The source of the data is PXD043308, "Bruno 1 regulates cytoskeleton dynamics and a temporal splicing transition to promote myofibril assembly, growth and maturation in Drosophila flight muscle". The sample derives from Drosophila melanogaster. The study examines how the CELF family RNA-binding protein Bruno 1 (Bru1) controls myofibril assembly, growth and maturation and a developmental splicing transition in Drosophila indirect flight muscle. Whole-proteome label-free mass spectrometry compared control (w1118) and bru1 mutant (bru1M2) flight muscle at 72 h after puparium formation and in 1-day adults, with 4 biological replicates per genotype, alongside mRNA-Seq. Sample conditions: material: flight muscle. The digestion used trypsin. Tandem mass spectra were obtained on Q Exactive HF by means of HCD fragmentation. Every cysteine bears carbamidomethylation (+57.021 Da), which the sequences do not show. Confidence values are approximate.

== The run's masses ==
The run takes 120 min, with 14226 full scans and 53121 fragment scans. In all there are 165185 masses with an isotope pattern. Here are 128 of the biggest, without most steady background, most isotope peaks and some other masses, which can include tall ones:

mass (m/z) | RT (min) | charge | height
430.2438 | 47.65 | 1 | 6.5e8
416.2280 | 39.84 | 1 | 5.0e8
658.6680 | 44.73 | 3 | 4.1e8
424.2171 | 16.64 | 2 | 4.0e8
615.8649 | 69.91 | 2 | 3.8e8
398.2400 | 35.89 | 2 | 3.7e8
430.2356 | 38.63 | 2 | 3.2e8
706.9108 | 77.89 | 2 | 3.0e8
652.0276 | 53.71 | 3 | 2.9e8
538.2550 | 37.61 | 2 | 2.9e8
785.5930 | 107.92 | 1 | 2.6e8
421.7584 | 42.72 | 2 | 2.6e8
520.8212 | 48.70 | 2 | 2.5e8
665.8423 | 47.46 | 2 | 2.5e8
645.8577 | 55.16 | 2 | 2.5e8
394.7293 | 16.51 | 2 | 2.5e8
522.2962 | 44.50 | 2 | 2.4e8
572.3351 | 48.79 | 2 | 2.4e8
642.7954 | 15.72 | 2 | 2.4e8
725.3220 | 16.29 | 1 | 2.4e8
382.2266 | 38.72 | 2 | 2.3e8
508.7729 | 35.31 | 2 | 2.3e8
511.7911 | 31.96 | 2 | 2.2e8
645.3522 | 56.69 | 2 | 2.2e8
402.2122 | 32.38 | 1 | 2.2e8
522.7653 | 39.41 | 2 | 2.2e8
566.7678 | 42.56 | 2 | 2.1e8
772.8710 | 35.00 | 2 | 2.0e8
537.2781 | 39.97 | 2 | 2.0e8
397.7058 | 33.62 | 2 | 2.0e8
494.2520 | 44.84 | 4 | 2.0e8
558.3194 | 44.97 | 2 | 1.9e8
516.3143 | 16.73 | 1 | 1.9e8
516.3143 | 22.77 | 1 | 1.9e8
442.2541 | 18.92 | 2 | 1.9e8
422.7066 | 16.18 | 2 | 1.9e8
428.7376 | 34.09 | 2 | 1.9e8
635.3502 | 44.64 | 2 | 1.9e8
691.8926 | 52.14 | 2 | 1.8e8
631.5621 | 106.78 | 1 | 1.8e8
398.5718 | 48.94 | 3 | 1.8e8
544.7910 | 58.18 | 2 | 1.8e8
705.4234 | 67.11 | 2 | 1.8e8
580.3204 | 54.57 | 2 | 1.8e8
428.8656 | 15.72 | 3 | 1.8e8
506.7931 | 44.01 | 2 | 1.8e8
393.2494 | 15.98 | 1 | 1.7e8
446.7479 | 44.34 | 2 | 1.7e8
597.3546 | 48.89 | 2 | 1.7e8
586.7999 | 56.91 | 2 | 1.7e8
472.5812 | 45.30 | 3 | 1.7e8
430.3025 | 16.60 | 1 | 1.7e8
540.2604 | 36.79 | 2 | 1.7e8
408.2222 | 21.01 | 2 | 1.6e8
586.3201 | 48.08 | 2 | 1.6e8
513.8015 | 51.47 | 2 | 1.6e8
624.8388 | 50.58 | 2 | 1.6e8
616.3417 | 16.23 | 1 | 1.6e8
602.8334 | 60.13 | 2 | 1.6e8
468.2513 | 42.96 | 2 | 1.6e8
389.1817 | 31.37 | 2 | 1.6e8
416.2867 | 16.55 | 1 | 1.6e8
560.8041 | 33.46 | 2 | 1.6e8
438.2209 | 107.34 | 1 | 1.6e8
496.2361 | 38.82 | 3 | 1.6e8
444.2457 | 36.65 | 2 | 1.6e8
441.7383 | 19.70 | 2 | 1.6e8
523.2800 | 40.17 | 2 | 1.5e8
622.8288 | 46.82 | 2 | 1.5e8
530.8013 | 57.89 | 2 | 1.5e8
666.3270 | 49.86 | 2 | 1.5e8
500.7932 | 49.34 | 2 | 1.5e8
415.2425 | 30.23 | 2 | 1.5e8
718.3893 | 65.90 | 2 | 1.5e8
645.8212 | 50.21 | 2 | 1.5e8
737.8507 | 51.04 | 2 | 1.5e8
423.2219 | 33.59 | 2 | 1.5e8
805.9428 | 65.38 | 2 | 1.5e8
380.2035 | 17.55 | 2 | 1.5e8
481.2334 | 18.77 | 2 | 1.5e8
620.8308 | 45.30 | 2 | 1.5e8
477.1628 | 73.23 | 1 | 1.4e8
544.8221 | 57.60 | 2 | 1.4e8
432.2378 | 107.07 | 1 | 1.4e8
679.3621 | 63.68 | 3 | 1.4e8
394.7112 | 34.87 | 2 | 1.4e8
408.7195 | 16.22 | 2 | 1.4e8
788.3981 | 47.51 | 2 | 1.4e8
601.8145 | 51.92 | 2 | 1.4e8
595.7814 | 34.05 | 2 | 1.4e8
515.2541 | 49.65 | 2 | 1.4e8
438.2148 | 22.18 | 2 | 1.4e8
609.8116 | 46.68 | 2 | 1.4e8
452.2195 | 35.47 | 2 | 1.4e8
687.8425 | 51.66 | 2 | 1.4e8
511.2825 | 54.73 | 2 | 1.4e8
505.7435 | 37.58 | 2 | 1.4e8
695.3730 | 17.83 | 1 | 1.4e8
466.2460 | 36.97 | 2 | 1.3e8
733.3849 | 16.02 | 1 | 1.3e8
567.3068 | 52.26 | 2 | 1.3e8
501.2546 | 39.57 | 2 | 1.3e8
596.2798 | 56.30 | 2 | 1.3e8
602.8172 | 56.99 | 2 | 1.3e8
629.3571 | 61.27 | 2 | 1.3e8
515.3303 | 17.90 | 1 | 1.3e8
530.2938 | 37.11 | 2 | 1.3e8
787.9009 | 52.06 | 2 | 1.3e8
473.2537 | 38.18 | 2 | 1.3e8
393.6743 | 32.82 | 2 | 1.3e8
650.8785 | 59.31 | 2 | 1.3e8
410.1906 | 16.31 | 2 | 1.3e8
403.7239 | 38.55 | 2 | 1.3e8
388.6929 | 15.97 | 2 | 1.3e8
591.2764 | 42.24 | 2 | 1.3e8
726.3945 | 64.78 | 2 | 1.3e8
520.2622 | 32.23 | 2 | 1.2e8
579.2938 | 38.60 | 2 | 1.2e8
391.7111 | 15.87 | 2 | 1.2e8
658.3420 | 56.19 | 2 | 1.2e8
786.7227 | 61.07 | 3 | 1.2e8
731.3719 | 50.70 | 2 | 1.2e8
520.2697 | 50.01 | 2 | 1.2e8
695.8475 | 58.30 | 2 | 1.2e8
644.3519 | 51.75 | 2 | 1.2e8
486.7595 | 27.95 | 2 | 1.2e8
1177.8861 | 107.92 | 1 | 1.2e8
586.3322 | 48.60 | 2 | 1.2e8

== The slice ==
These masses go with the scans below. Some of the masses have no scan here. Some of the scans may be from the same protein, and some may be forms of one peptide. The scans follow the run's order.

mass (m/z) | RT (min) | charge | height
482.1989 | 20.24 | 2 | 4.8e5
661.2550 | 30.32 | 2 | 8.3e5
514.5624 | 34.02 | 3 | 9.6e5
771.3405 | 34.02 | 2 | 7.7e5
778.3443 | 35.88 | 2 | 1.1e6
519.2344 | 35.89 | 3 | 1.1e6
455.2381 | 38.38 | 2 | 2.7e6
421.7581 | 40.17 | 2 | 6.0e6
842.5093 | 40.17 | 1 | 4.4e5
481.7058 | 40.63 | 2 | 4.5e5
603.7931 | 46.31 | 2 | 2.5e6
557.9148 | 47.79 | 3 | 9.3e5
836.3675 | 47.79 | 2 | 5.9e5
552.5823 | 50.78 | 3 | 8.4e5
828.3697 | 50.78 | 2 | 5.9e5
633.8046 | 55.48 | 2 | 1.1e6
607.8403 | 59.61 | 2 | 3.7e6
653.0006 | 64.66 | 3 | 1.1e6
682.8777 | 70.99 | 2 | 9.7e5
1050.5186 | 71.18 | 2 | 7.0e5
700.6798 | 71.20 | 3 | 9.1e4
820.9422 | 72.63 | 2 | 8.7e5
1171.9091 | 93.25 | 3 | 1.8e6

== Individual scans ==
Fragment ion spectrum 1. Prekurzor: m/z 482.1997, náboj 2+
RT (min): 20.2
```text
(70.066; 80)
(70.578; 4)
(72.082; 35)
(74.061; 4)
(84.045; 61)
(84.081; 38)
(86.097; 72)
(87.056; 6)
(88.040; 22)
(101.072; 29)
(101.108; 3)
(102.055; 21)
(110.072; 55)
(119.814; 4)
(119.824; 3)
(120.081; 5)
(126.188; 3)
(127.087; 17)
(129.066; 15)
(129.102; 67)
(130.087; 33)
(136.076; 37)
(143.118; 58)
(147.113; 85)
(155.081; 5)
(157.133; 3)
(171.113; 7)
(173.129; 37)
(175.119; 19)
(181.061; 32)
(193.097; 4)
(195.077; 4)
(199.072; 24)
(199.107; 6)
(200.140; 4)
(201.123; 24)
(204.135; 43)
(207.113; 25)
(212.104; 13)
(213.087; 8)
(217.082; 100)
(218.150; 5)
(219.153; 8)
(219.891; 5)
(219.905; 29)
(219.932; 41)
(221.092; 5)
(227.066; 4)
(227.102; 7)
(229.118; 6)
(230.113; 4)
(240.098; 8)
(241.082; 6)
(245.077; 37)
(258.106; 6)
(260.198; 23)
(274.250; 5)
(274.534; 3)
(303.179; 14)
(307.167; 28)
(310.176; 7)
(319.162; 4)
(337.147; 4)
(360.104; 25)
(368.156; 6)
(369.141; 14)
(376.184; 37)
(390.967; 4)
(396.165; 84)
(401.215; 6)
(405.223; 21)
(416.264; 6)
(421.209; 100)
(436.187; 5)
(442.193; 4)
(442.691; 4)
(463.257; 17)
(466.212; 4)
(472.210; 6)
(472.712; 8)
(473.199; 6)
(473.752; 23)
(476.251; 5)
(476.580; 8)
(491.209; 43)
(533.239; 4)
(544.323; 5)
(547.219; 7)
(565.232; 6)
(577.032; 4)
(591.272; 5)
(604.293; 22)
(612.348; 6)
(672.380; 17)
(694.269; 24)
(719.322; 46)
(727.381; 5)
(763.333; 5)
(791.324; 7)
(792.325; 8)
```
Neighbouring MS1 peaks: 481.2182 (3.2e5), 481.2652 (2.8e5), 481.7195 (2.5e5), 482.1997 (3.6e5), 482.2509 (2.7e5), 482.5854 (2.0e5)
Marked peaks: 147.113 -> y1, 204.135 -> y2, 319.162 -> y3, 376.184 -> y4, 491.209 -> y5, 604.293 -> y6, 719.322 -> y7, 245.077 -> b2, 360.104 -> b3, 129.102 -> y1-H2O, 130.087 -> y1-NH3, 227.066 -> b2-H2O, 88.040 -> a1, 217.082 -> a2, 473.199 -> p-H2O^2, 84.045 -> Imm-E-H2O, 84.081 -> Imm-K-NH3, 86.097 -> Imm-L/I, 101.108 -> Imm-K, 102.055 -> Imm-E
Best match: DEDIDGDGK, probability 50% / DEDLDGDGK, probability 50%
Leucine and isoleucine cannot be told apart here.
From: RE20510p (tmn, Q8I0D4)

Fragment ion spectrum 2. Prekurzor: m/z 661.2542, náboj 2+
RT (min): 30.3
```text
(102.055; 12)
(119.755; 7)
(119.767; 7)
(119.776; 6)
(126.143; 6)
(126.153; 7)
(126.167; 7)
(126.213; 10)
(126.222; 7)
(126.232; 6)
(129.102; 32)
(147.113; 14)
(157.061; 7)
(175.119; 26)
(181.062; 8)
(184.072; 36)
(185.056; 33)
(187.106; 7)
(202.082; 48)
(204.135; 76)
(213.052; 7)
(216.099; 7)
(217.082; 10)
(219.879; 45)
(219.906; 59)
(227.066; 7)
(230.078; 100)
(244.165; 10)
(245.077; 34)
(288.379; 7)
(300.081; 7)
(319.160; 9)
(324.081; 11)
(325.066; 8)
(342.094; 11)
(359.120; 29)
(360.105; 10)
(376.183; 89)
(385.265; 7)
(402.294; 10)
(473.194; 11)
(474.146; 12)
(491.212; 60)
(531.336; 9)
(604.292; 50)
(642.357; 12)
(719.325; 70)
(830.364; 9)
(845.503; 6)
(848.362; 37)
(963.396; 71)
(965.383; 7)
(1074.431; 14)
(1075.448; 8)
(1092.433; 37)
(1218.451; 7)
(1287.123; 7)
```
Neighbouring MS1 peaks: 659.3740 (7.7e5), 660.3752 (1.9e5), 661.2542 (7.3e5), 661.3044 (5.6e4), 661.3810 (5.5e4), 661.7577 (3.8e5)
Marked peaks: 147.113 -> y1, 204.135 -> y2, 319.160 -> y3, 376.183 -> y4, 491.212 -> y5, 604.292 -> y6, 719.325 -> y7, 848.362 -> y8, 963.396 -> y9, 1092.433 -> y10, 230.078 -> b2, 359.120 -> b3, 474.146 -> b4, 129.102 -> y1-H2O, 187.106 -> y2-NH3, 473.194 -> y5-H2O, 830.364 -> y8-H2O, 1074.431 -> y10-H2O, 213.052 -> b2-NH3, 342.094 -> b3-NH3, 202.082 -> a2, 217.082 -> int(DE-CO), 227.066 -> int(DE-H2O), 245.077 -> int(DE), 360.105 -> int(DED), 102.055 -> Imm-E
Best match: NDEDEDLDGDGK, probability 99%
From: RE20510p (tmn, Q8I0D4)

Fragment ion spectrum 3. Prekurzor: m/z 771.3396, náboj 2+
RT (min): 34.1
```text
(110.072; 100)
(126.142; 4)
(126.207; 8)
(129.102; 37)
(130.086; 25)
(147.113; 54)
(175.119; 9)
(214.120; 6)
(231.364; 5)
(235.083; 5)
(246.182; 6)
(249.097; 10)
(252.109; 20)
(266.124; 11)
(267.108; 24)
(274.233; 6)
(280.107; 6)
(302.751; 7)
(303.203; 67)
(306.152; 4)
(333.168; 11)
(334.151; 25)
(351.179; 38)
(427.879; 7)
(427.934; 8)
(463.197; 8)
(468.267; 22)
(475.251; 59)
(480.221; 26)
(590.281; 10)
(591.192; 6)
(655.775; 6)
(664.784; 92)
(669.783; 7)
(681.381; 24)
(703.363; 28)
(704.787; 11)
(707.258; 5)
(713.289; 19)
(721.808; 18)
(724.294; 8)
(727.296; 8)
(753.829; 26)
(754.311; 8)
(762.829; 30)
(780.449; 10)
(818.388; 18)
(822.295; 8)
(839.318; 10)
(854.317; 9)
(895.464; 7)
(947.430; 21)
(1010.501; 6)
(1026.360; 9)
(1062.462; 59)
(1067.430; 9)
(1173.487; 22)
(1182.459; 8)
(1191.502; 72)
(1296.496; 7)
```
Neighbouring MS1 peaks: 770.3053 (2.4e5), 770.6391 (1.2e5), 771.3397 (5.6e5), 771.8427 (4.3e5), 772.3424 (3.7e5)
Marked peaks: 147.113 -> y1, 246.182 -> y2, 303.203 -> y3, 475.251 -> y5, 590.281 -> y6, 703.363 -> y7, 818.388 -> y8, 947.430 -> y9, 1062.462 -> y10, 1191.502 -> y11, 664.784 -> y12^2, 721.808 -> y13^2, 214.120 -> b2, 351.179 -> b3, 480.221 -> b4, 724.294 -> b6, 839.318 -> b7, 1067.430 -> b9, 1296.496 -> b12, 129.102 -> y1-H2O, 130.086 -> y1-NH3, 1173.487 -> y11-H2O, 655.775 -> y12-H2O^2, 713.289 -> y13-NH3^2, 333.168 -> b3-H2O, 334.151 -> b3-NH3, 463.197 -> b4-NH3, 707.258 -> b6-NH3, 822.295 -> b7-NH3, 762.829 -> p-NH3^2, 249.097 -> int(HE-H2O), 252.109 -> int(NH), 267.108 -> int(HE), 110.072 -> Imm-H
Best match: VNHEDEDLDGDGVK, probability 99%
From: RE20510p (tmn, Q8I0D4)

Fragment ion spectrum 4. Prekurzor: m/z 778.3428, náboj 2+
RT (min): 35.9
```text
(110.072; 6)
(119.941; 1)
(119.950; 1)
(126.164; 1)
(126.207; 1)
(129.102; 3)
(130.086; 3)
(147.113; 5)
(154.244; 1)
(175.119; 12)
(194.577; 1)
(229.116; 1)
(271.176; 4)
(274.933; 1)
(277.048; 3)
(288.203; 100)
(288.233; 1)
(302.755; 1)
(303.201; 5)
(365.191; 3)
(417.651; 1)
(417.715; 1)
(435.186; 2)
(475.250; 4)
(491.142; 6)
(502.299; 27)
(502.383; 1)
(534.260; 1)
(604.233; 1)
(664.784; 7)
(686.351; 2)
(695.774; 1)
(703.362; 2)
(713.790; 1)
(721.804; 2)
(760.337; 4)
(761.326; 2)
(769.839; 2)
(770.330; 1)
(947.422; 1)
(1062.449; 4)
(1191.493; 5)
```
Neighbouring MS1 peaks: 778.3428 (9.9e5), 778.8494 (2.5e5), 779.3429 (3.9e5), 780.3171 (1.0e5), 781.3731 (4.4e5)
Marked peaks: 147.113 -> y1, 303.201 -> y3, 475.250 -> y5, 703.362 -> y7, 947.422 -> y9, 1062.449 -> y10, 1191.493 -> y11, 664.784 -> y12^2, 721.804 -> y13^2, 365.191 -> b3, 129.102 -> y1-H2O, 130.086 -> y1-NH3, 769.839 -> p-NH3^2, 110.072 -> Imm-H
Best match: INHEDEDLDGDGVK, probability 90%
From: RE20510p (tmn, Q8I0D4)

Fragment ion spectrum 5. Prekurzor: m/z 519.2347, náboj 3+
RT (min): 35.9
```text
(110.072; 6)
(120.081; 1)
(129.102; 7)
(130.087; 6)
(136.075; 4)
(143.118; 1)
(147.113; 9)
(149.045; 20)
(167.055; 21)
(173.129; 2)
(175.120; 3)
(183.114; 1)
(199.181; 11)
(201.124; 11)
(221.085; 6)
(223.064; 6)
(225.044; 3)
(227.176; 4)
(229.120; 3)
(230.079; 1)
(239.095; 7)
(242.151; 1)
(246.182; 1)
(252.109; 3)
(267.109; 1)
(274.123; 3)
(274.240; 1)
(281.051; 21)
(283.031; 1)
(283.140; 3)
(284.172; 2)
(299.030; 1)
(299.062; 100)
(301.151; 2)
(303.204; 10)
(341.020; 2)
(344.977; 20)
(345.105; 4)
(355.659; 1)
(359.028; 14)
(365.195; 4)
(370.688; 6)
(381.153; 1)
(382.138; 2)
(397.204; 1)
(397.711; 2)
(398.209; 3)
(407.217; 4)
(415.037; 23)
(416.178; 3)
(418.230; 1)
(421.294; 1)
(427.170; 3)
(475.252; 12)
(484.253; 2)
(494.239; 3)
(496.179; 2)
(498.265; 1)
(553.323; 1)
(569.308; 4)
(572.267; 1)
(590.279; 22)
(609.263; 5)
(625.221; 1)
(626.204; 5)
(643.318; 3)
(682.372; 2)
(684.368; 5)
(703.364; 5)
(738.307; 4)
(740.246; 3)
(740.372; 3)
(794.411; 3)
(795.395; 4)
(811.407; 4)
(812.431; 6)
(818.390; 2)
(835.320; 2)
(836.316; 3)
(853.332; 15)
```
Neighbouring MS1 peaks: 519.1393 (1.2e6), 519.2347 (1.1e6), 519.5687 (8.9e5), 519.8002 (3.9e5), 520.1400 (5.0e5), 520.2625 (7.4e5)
Same neutral mass as scan 4, at another charge and at about the same time. The peaks in common include scan 4's b3, y1, y3, y5 and y7.
Marked peaks: 147.113 -> y1, 246.182 -> y2, 303.204 -> y3, 418.230 -> y4, 475.252 -> y5, 590.279 -> y6, 703.364 -> y7, 818.390 -> y8, 365.195 -> b3, 494.239 -> b4, 609.263 -> b5, 738.307 -> b6, 853.332 -> b7, 427.170 -> b7^2, 129.102 -> y1-H2O, 130.087 -> y1-NH3, 572.267 -> y6-H2O, 835.320 -> b7-H2O, 230.079 -> int(GDG), 345.105 -> int(DGDG), 381.153 -> int(NHE), 382.138 -> int(HED), 496.179 -> int(NHED), 110.072 -> Imm-H, 836.316 -> b7-H2O 13C
Best match: INHEDEDLDGDGVK, probability 99%
From: RE20510p (tmn, Q8I0D4)

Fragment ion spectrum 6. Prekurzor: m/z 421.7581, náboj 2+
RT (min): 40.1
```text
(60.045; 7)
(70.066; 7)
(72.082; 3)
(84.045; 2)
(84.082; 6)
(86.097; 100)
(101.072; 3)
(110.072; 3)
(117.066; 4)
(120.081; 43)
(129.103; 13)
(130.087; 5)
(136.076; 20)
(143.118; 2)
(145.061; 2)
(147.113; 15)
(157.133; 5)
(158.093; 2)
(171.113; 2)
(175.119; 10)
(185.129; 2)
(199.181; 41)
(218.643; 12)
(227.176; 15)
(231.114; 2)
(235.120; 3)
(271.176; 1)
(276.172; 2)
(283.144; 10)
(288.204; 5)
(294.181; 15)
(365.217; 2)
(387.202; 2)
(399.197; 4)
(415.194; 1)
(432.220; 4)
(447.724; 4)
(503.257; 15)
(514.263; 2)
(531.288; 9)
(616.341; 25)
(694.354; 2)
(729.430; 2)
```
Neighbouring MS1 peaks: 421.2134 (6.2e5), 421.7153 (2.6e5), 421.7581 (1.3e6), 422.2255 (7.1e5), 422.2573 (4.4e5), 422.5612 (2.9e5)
Marked peaks: 175.119 -> y1, 432.220 -> y3, 503.257 -> y4, 616.341 -> y5, 729.430 -> y6, 365.217 -> y6^2, 227.176 -> b2, 158.093 -> y1-NH3, 415.194 -> y3-NH3, 199.181 -> a2, 157.133 -> int(LA-CO), 185.129 -> int(LA), 84.045 -> Imm-E-H2O, 86.097 -> Imm-L/I, 101.072 -> Imm-Q
Best match: LLLAQER, probability 99%
From: RE20510p (tmn, Q8I0D4)

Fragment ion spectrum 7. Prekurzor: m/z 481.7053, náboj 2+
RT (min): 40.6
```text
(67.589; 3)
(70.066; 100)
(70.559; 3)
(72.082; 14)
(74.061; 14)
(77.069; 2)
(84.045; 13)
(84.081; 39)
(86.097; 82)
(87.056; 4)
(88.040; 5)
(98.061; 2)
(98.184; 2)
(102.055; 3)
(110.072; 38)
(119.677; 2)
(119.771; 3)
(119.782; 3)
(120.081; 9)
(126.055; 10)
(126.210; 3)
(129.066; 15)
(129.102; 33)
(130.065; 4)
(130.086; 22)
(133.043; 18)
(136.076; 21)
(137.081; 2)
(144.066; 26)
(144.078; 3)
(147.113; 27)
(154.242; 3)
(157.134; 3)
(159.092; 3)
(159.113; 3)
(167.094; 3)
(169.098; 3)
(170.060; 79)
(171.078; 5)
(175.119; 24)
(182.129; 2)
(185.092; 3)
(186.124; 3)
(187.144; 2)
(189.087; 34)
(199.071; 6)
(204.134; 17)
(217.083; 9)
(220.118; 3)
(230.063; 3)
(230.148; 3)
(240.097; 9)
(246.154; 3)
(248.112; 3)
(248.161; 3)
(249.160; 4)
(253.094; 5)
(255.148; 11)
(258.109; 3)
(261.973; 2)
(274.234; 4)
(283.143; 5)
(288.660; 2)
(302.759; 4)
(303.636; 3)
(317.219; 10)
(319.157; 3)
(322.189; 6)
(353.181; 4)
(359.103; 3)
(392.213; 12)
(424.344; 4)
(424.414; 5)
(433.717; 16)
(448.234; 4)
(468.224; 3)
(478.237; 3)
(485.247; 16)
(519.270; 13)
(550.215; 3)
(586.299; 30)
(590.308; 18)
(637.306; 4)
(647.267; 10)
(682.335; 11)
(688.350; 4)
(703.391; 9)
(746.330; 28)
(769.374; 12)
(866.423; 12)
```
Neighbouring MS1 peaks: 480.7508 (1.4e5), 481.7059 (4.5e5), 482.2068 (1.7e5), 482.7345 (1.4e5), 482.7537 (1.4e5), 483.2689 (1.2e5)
Marked peaks: 175.119 -> y1, 322.189 -> y2, 485.247 -> y3, 586.299 -> y4, 746.330 -> y5, 217.083 -> b2, 468.224 -> y3-NH3, 199.071 -> b2-H2O, 359.103 -> b3-H2O, 88.040 -> a1, 189.087 -> a2, 74.061 -> Imm-T, 120.081 -> Imm-F, 133.043 -> Imm-C(cam), 136.076 -> Imm-Y, 137.081 -> Imm-Y 13C
Best match: DTCTYFR, probability 99%
From: RE20510p (tmn, Q8I0D4)
Probably co-isolated: EQLAALCR [z=2] - 258.109 -> b2, 448.234 -> y3, 519.270 -> y4, 590.308 -> y5, 703.391 -> y6

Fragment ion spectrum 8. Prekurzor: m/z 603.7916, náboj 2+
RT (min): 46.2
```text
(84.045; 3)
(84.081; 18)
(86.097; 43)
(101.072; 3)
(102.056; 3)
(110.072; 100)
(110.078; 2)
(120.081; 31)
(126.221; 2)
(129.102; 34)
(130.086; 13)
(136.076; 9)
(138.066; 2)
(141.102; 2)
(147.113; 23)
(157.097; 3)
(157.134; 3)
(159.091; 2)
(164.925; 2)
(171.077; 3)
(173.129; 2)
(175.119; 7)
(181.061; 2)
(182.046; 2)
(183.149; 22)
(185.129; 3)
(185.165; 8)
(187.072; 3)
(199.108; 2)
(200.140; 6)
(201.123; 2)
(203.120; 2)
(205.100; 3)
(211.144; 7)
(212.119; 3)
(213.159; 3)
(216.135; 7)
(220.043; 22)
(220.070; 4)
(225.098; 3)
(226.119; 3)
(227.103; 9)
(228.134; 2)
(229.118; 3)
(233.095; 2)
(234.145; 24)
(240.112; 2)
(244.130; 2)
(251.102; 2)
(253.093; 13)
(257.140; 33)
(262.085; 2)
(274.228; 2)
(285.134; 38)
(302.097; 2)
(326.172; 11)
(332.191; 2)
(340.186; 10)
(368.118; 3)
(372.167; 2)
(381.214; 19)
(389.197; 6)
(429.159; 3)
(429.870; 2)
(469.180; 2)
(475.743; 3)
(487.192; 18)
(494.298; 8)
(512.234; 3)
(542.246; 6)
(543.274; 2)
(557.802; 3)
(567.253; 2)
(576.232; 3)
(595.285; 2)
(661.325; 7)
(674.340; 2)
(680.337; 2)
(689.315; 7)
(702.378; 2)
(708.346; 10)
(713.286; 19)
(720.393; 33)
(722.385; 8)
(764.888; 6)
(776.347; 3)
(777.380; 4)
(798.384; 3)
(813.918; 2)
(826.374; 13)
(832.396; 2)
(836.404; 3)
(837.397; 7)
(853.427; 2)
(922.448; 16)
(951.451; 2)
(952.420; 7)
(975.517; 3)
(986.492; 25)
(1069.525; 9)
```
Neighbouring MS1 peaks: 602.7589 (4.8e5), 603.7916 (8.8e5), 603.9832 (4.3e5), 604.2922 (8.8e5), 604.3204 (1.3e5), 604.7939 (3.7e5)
Marked peaks: 147.113 -> y1, 234.145 -> y2, 381.214 -> y3, 494.298 -> y4, 720.393 -> y6, 922.448 -> y8, 1069.525 -> y9, 285.134 -> b2, 372.167 -> b3, 487.192 -> b4, 713.286 -> b6, 826.374 -> b7, 129.102 -> y1-H2O, 130.086 -> y1-NH3, 216.135 -> y2-H2O, 702.378 -> y6-H2O, 469.180 -> b4-H2O, 257.140 -> a2, 798.384 -> a7, 595.285 -> p-NH3^2, 199.108 -> int(PE-CO), 227.103 -> int(PE), 340.186 -> int(PEI), 429.159 -> int(SDPE), 84.045 -> Imm-E-H2O, 84.081 -> Imm-K-NH3, 86.097 -> Imm-L/I, 102.056 -> Imm-E, 110.072 -> Imm-H, 120.081 -> Imm-F
Best match: HFSDPEIFSK, probability 99%
From: RE20510p (tmn, Q8I0D4)

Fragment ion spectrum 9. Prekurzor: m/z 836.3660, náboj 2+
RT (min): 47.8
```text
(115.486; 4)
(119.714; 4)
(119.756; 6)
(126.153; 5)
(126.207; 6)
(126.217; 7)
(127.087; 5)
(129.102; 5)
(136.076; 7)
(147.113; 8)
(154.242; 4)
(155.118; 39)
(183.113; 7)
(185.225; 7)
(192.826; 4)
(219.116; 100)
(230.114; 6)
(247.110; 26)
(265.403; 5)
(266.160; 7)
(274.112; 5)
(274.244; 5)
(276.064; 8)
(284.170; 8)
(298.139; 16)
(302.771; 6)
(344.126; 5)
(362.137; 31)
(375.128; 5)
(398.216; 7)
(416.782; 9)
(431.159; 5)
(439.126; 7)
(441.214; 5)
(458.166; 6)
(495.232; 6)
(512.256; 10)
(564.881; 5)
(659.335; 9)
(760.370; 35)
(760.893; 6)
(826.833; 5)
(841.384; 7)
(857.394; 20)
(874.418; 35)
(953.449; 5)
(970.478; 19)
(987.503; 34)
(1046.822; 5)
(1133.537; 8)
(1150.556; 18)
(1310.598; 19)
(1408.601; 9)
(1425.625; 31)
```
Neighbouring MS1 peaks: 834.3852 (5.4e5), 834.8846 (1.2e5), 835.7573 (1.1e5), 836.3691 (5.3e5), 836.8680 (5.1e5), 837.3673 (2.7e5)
Marked peaks: 147.113 -> y1, 284.170 -> y2, 398.216 -> y3, 512.256 -> y4, 659.335 -> y5, 760.370 -> y6, 874.418 -> y7, 987.503 -> y8, 1150.556 -> y9, 1310.598 -> y10, 1425.625 -> y11, 247.110 -> b2, 362.137 -> b3, 129.102 -> y1-H2O, 266.160 -> y2-H2O, 495.232 -> y4-NH3, 857.394 -> y7-NH3, 970.478 -> y8-NH3, 1133.537 -> y9-NH3, 1408.601 -> y11-NH3, 183.113 -> b2-CH4SO, 298.139 -> b3-CH4SO, 344.126 -> b3-H2O, 458.166 -> b4-CH4SO, 219.116 -> a2, 276.064 -> int(DC), 439.126 -> int(DCY), 136.076 -> Imm-Y
Best match: M(ox)VDCYLNTFNNHK, probability 99%
From: RE20510p (tmn, Q8I0D4)

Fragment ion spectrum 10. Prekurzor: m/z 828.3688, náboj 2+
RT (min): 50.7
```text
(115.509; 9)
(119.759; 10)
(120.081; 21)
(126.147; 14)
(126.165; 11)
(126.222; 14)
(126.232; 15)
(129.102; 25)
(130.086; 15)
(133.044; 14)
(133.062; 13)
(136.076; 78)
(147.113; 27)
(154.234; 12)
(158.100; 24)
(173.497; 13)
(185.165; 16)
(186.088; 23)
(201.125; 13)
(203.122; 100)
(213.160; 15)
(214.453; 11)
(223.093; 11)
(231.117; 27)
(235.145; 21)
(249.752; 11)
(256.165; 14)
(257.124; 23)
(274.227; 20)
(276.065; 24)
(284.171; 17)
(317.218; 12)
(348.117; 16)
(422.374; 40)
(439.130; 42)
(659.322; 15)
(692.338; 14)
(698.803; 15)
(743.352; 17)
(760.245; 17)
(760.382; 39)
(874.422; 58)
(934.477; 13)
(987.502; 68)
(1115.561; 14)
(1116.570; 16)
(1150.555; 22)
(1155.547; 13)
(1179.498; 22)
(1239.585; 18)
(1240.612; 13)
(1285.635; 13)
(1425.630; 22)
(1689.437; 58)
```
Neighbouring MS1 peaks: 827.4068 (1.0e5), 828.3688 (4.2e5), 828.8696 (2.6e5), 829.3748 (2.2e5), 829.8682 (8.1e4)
Against scan 9, this peptide measures about 15.99 Da lighter. The peaks in common include that scan's y1, y2, y5, y6, y7, y8, y9 and y11. Shifted by that mass: that scan's b2 to 231.117.
Marked peaks: 147.113 -> y1, 284.171 -> y2, 659.322 -> y5, 760.382 -> y6, 874.422 -> y7, 987.502 -> y8, 1150.555 -> y9, 1425.630 -> y11, 231.117 -> b2, 129.102 -> y1-H2O, 130.086 -> y1-NH3, 743.352 -> y6-NH3, 203.122 -> a2, 276.065 -> int(DC), 439.130 -> int(DCY), 120.081 -> Imm-F, 133.044 -> Imm-C(cam), 136.076 -> Imm-Y
Best match: MVDCYLNTFNNHK, probability 99%
From: RE20510p (tmn, Q8I0D4)

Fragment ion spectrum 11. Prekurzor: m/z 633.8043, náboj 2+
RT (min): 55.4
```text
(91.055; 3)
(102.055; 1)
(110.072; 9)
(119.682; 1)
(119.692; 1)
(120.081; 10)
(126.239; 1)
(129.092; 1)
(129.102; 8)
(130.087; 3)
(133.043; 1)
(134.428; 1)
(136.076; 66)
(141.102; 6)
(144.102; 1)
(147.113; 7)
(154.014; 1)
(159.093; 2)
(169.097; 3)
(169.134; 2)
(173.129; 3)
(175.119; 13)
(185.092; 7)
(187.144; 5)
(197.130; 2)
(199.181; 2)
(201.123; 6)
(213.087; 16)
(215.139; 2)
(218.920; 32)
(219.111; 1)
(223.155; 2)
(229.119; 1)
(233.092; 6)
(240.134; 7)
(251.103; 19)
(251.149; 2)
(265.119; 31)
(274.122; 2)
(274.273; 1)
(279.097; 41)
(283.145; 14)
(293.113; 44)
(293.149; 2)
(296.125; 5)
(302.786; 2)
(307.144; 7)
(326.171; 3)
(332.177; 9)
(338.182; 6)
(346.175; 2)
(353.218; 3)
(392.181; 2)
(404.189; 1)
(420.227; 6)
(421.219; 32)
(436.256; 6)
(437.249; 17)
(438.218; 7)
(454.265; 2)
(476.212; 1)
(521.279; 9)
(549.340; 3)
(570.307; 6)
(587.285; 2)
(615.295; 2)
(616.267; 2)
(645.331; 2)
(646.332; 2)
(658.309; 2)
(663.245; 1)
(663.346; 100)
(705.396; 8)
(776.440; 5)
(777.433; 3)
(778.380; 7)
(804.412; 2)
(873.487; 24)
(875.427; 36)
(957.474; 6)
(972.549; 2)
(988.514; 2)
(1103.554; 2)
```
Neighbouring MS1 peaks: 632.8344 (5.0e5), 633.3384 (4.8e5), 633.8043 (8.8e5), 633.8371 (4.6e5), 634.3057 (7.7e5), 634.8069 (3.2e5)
Marked peaks: 175.119 -> y1, 338.182 -> y2, 437.249 -> y3, 663.346 -> y5, 332.177 -> y5^2, 778.380 -> y6, 875.427 -> y7, 438.218 -> y7^2, 988.514 -> y8, 279.097 -> b2, 392.181 -> b3, 420.227 -> y3-NH3, 645.331 -> y5-H2O, 251.103 -> a2, 185.092 -> int(PD-CO), 201.123 -> int(DL-CO), 213.087 -> int(PD), 229.119 -> int(DL), 326.171 -> int(DLP), 102.055 -> Imm-E, 136.076 -> Imm-Y
Best match: YDLPDPEVYR, probability 99%
From: RE20510p (tmn, Q8I0D4)
Probably co-isolated: YEVPAAITLCK [z=2] - 147.113 -> y1, 293.113 -> b2, 307.144 -> y2, 521.279 -> y4, 705.396 -> y6, 873.487 -> y8, 972.549 -> y9

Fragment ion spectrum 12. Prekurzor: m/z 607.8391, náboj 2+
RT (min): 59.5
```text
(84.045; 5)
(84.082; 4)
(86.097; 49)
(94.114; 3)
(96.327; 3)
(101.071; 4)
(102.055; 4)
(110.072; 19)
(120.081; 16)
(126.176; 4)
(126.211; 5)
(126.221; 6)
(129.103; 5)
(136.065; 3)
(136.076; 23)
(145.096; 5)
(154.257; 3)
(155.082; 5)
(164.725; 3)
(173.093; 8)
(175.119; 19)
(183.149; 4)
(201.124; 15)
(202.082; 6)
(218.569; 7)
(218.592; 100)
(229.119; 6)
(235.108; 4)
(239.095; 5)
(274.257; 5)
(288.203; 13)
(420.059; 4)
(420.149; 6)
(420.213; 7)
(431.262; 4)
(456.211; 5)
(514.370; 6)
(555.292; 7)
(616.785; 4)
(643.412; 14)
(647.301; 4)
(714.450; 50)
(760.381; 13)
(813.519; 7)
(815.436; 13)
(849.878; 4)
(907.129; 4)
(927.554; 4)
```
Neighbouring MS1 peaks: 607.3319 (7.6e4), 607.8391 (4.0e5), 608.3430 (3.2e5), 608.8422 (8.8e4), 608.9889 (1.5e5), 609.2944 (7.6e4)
Marked peaks: 175.119 -> y1, 288.203 -> y2, 514.370 -> y4, 643.412 -> y5, 714.450 -> y6, 813.519 -> y7, 927.554 -> y8, 173.093 -> b2, 155.082 -> b2-H2O, 145.096 -> a2, 84.045 -> Imm-E-H2O, 86.097 -> Imm-L/I, 102.055 -> Imm-E
Best match: ATDNVAEIILR, probability 99%
From: RE20510p (tmn, Q8I0D4)

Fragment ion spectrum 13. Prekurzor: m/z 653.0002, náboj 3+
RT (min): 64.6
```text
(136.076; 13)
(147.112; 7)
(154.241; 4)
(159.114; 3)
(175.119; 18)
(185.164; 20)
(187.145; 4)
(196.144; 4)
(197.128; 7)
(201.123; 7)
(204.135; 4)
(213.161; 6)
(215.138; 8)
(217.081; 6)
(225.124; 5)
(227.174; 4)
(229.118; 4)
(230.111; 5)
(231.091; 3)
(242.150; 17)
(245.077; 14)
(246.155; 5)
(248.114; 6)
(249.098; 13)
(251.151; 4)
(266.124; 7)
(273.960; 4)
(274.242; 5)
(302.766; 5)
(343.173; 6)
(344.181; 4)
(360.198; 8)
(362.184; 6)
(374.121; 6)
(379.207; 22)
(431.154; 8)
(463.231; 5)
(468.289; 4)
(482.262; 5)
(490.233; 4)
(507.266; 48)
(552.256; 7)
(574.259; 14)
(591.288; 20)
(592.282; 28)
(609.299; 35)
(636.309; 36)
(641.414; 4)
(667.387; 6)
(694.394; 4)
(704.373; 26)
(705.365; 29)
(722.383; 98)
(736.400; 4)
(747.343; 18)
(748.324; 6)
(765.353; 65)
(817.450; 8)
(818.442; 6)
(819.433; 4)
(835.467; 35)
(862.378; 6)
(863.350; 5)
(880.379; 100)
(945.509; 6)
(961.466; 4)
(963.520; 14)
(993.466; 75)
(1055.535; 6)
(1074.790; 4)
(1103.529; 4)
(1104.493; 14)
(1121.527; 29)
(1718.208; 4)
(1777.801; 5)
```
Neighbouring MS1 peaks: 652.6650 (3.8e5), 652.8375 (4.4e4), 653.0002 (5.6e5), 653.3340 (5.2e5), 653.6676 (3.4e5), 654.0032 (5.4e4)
Marked peaks: 175.119 -> y1, 246.155 -> y2, 360.198 -> y3, 507.266 -> y4, 636.309 -> y5, 765.353 -> y6, 880.379 -> y7, 993.466 -> y8, 1121.527 -> y9, 266.124 -> b2, 379.207 -> b3, 609.299 -> b5, 722.383 -> b6, 835.467 -> b7, 963.520 -> b8, 482.262 -> b8^2, 343.173 -> y3-NH3, 747.343 -> y6-H2O, 748.324 -> y6-NH3, 863.350 -> y7-NH3, 1104.493 -> y9-NH3, 552.256 -> y9-H2O^2, 248.114 -> b2-H2O, 249.098 -> b2-NH3, 362.184 -> b3-NH3, 463.231 -> b4-NH3, 591.288 -> b5-H2O, 704.373 -> b6-H2O, 817.450 -> b7-H2O, 818.442 -> b7-NH3, 945.509 -> b8-H2O, 187.145 -> int(IT-CO), 197.128 -> int(IT-H2O), 201.123 -> int(LD-CO), 215.138 -> int(IT), 217.081 -> int(DE-CO), 227.174 -> int(LL), 229.118 -> int(LD), 242.150 -> int(LQ), 245.077 -> int(DE), 251.151 -> int(HI), 344.181 -> int(ITE), 374.121 -> int(DEE)
Best match: QHITELLQLDEEFNAR as its M+1 isotope, probability 99%
From: RE20510p (tmn, Q8I0D4)

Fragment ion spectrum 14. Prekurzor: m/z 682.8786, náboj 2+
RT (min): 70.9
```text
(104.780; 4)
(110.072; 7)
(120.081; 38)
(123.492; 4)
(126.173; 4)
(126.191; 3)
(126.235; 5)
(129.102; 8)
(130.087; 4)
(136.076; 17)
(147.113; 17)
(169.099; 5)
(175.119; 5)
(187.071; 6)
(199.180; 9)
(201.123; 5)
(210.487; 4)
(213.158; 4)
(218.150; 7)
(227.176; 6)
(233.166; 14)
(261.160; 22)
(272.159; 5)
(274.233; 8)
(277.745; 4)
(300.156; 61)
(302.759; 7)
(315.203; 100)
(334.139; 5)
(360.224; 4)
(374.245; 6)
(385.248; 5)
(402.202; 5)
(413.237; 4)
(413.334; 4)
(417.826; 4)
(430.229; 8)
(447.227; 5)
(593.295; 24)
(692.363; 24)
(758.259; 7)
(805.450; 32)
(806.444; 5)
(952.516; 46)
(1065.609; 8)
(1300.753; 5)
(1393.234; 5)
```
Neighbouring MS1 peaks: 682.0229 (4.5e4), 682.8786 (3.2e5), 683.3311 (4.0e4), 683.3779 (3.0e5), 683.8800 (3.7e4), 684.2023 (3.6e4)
Marked peaks: 147.113 -> y1, 218.150 -> y2, 315.203 -> y3, 430.229 -> y4, 593.295 -> y5, 692.363 -> y6, 805.450 -> y7, 952.516 -> y8, 1065.609 -> y9, 187.071 -> b2, 300.156 -> b3, 413.237 -> b4, 129.102 -> y1-H2O, 130.087 -> y1-NH3, 201.123 -> y2-NH3, 272.159 -> a3, 385.248 -> a4, 169.099 -> int(PA), 199.180 -> int(II-CO), 227.176 -> int(II), 233.166 -> int(IF-CO), 261.160 -> int(IF), 374.245 -> int(IIF), 120.081 -> Imm-F, 136.076 -> Imm-Y
Best match: ADIIFLVYDPAK, probability 99%
From: RE20510p (tmn, Q8I0D4)

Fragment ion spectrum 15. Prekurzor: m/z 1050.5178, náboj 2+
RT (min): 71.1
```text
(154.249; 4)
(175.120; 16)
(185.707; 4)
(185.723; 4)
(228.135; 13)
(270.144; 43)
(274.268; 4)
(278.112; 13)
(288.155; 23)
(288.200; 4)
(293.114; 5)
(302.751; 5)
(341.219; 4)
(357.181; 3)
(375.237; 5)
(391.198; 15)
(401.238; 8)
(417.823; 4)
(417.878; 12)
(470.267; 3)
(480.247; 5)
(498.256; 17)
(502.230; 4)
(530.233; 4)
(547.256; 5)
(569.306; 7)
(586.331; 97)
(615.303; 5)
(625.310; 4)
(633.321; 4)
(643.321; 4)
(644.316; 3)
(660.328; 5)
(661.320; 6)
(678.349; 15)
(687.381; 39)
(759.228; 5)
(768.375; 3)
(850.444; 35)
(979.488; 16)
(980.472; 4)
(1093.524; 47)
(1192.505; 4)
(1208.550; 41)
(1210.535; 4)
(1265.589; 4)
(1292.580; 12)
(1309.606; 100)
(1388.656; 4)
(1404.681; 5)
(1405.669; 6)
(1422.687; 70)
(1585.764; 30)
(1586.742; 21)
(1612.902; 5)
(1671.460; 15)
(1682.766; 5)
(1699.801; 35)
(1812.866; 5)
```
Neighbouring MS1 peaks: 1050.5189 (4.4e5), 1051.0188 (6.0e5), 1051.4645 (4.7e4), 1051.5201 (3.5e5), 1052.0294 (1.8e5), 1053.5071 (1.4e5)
Marked peaks: 175.120 -> y1, 288.200 -> y2, 375.237 -> y3, 586.331 -> y5, 687.381 -> y6, 850.444 -> y7, 979.488 -> y8, 1093.524 -> y9, 547.256 -> y9^2, 1208.550 -> y10, 1309.606 -> y11, 1422.687 -> y12, 1585.764 -> y13, 1699.801 -> y14, 1812.866 -> y15, 288.155 -> b3, 401.238 -> b4, 678.349 -> b6, 569.306 -> y5-NH3, 1292.580 -> y11-NH3, 1404.681 -> y12-H2O, 1405.669 -> y12-NH3, 1682.766 -> y14-NH3, 270.144 -> b3-H2O, 498.256 -> b5-NH3, 660.328 -> b6-H2O, 661.320 -> b6-NH3, 228.135 -> int(LN), 278.112 -> int(NY), 293.114 -> int(EY), 341.219 -> int(ILN), 391.198 -> int(LNY)
Best match: SSILNYLTDNEYTPNSLR, probability 99%
From: RE20510p (tmn, Q8I0D4)

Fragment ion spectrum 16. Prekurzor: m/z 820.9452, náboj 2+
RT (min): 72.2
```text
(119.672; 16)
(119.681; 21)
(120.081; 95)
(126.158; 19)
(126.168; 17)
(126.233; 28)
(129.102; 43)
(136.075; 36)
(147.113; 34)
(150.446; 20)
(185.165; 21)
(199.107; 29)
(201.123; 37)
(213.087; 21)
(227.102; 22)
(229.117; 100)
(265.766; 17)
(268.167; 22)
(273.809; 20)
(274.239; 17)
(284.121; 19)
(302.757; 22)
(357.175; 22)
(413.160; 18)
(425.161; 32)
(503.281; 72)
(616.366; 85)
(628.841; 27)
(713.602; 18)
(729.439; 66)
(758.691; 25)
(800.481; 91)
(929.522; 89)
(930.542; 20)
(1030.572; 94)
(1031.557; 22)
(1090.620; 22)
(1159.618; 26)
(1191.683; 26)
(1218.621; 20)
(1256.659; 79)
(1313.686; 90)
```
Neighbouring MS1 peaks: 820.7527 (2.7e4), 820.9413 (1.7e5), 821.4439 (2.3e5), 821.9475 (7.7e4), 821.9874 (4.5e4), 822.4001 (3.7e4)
Marked peaks: 147.113 -> y1, 503.281 -> y4, 616.366 -> y5, 729.439 -> y6, 800.481 -> y7, 929.522 -> y8, 1030.572 -> y9, 1159.618 -> y10, 1256.659 -> y11, 628.841 -> y11^2, 1313.686 -> y12, 229.117 -> b2, 129.102 -> y1-H2O, 201.123 -> a2, 199.107 -> int(PE-CO), 227.102 -> int(PE), 284.121 -> int(GPE), 357.175 -> int(LDQ)
Best match: LDVGPETEAILDQLK, probability 99%
From: RE20510p (tmn, Q8I0D4)

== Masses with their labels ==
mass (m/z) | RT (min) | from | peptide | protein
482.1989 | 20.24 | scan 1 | DEDIDGDGK (I or L uncertain) | tmn
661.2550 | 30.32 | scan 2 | NDEDEDLDGDGK | tmn
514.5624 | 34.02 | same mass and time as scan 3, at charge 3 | VNHEDEDLDGDGVK | tmn
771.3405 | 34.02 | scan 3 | VNHEDEDLDGDGVK | tmn
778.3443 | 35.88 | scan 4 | INHEDEDLDGDGVK | tmn
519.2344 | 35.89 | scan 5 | INHEDEDLDGDGVK | tmn
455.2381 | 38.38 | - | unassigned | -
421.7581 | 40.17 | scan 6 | LLLAQER | tmn
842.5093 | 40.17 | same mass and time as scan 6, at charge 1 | LLLAQER | tmn
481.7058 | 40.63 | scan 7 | DTCTYFR | tmn
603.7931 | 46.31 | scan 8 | HFSDPEIFSK | tmn
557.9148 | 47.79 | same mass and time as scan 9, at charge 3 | M(ox)VDCYLNTFNNHK | tmn
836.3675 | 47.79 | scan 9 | M(ox)VDCYLNTFNNHK | tmn
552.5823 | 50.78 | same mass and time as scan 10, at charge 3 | MVDCYLNTFNNHK | tmn
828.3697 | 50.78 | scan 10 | MVDCYLNTFNNHK | tmn
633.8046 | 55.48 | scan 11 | YDLPDPEVYR | tmn
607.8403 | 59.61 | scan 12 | ATDNVAEIILR | tmn
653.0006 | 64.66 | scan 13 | QHITELLQLDEEFNAR as its M+1 isotope | tmn
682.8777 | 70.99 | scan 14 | ADIIFLVYDPAK | tmn
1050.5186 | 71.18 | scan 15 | SSILNYLTDNEYTPNSLR | tmn
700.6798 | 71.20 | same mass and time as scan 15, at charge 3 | SSILNYLTDNEYTPNSLR | tmn
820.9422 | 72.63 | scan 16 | LDVGPETEAILDQLK | tmn
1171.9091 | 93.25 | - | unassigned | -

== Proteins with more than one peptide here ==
- Scans 1, 2, 3, 4, 5, 6, 7, 8, 9, 10, 11, 12, 13, 14, 15 and 16: 14 peptides of RE20510p (tmn, Q8I0D4). These scans cover residues 179-187, 227-266, 509-524, 527-537, 563-572, 586-603, 695-721, 783-789, 823-835, 870-879 and 895-901 of its 952 residues.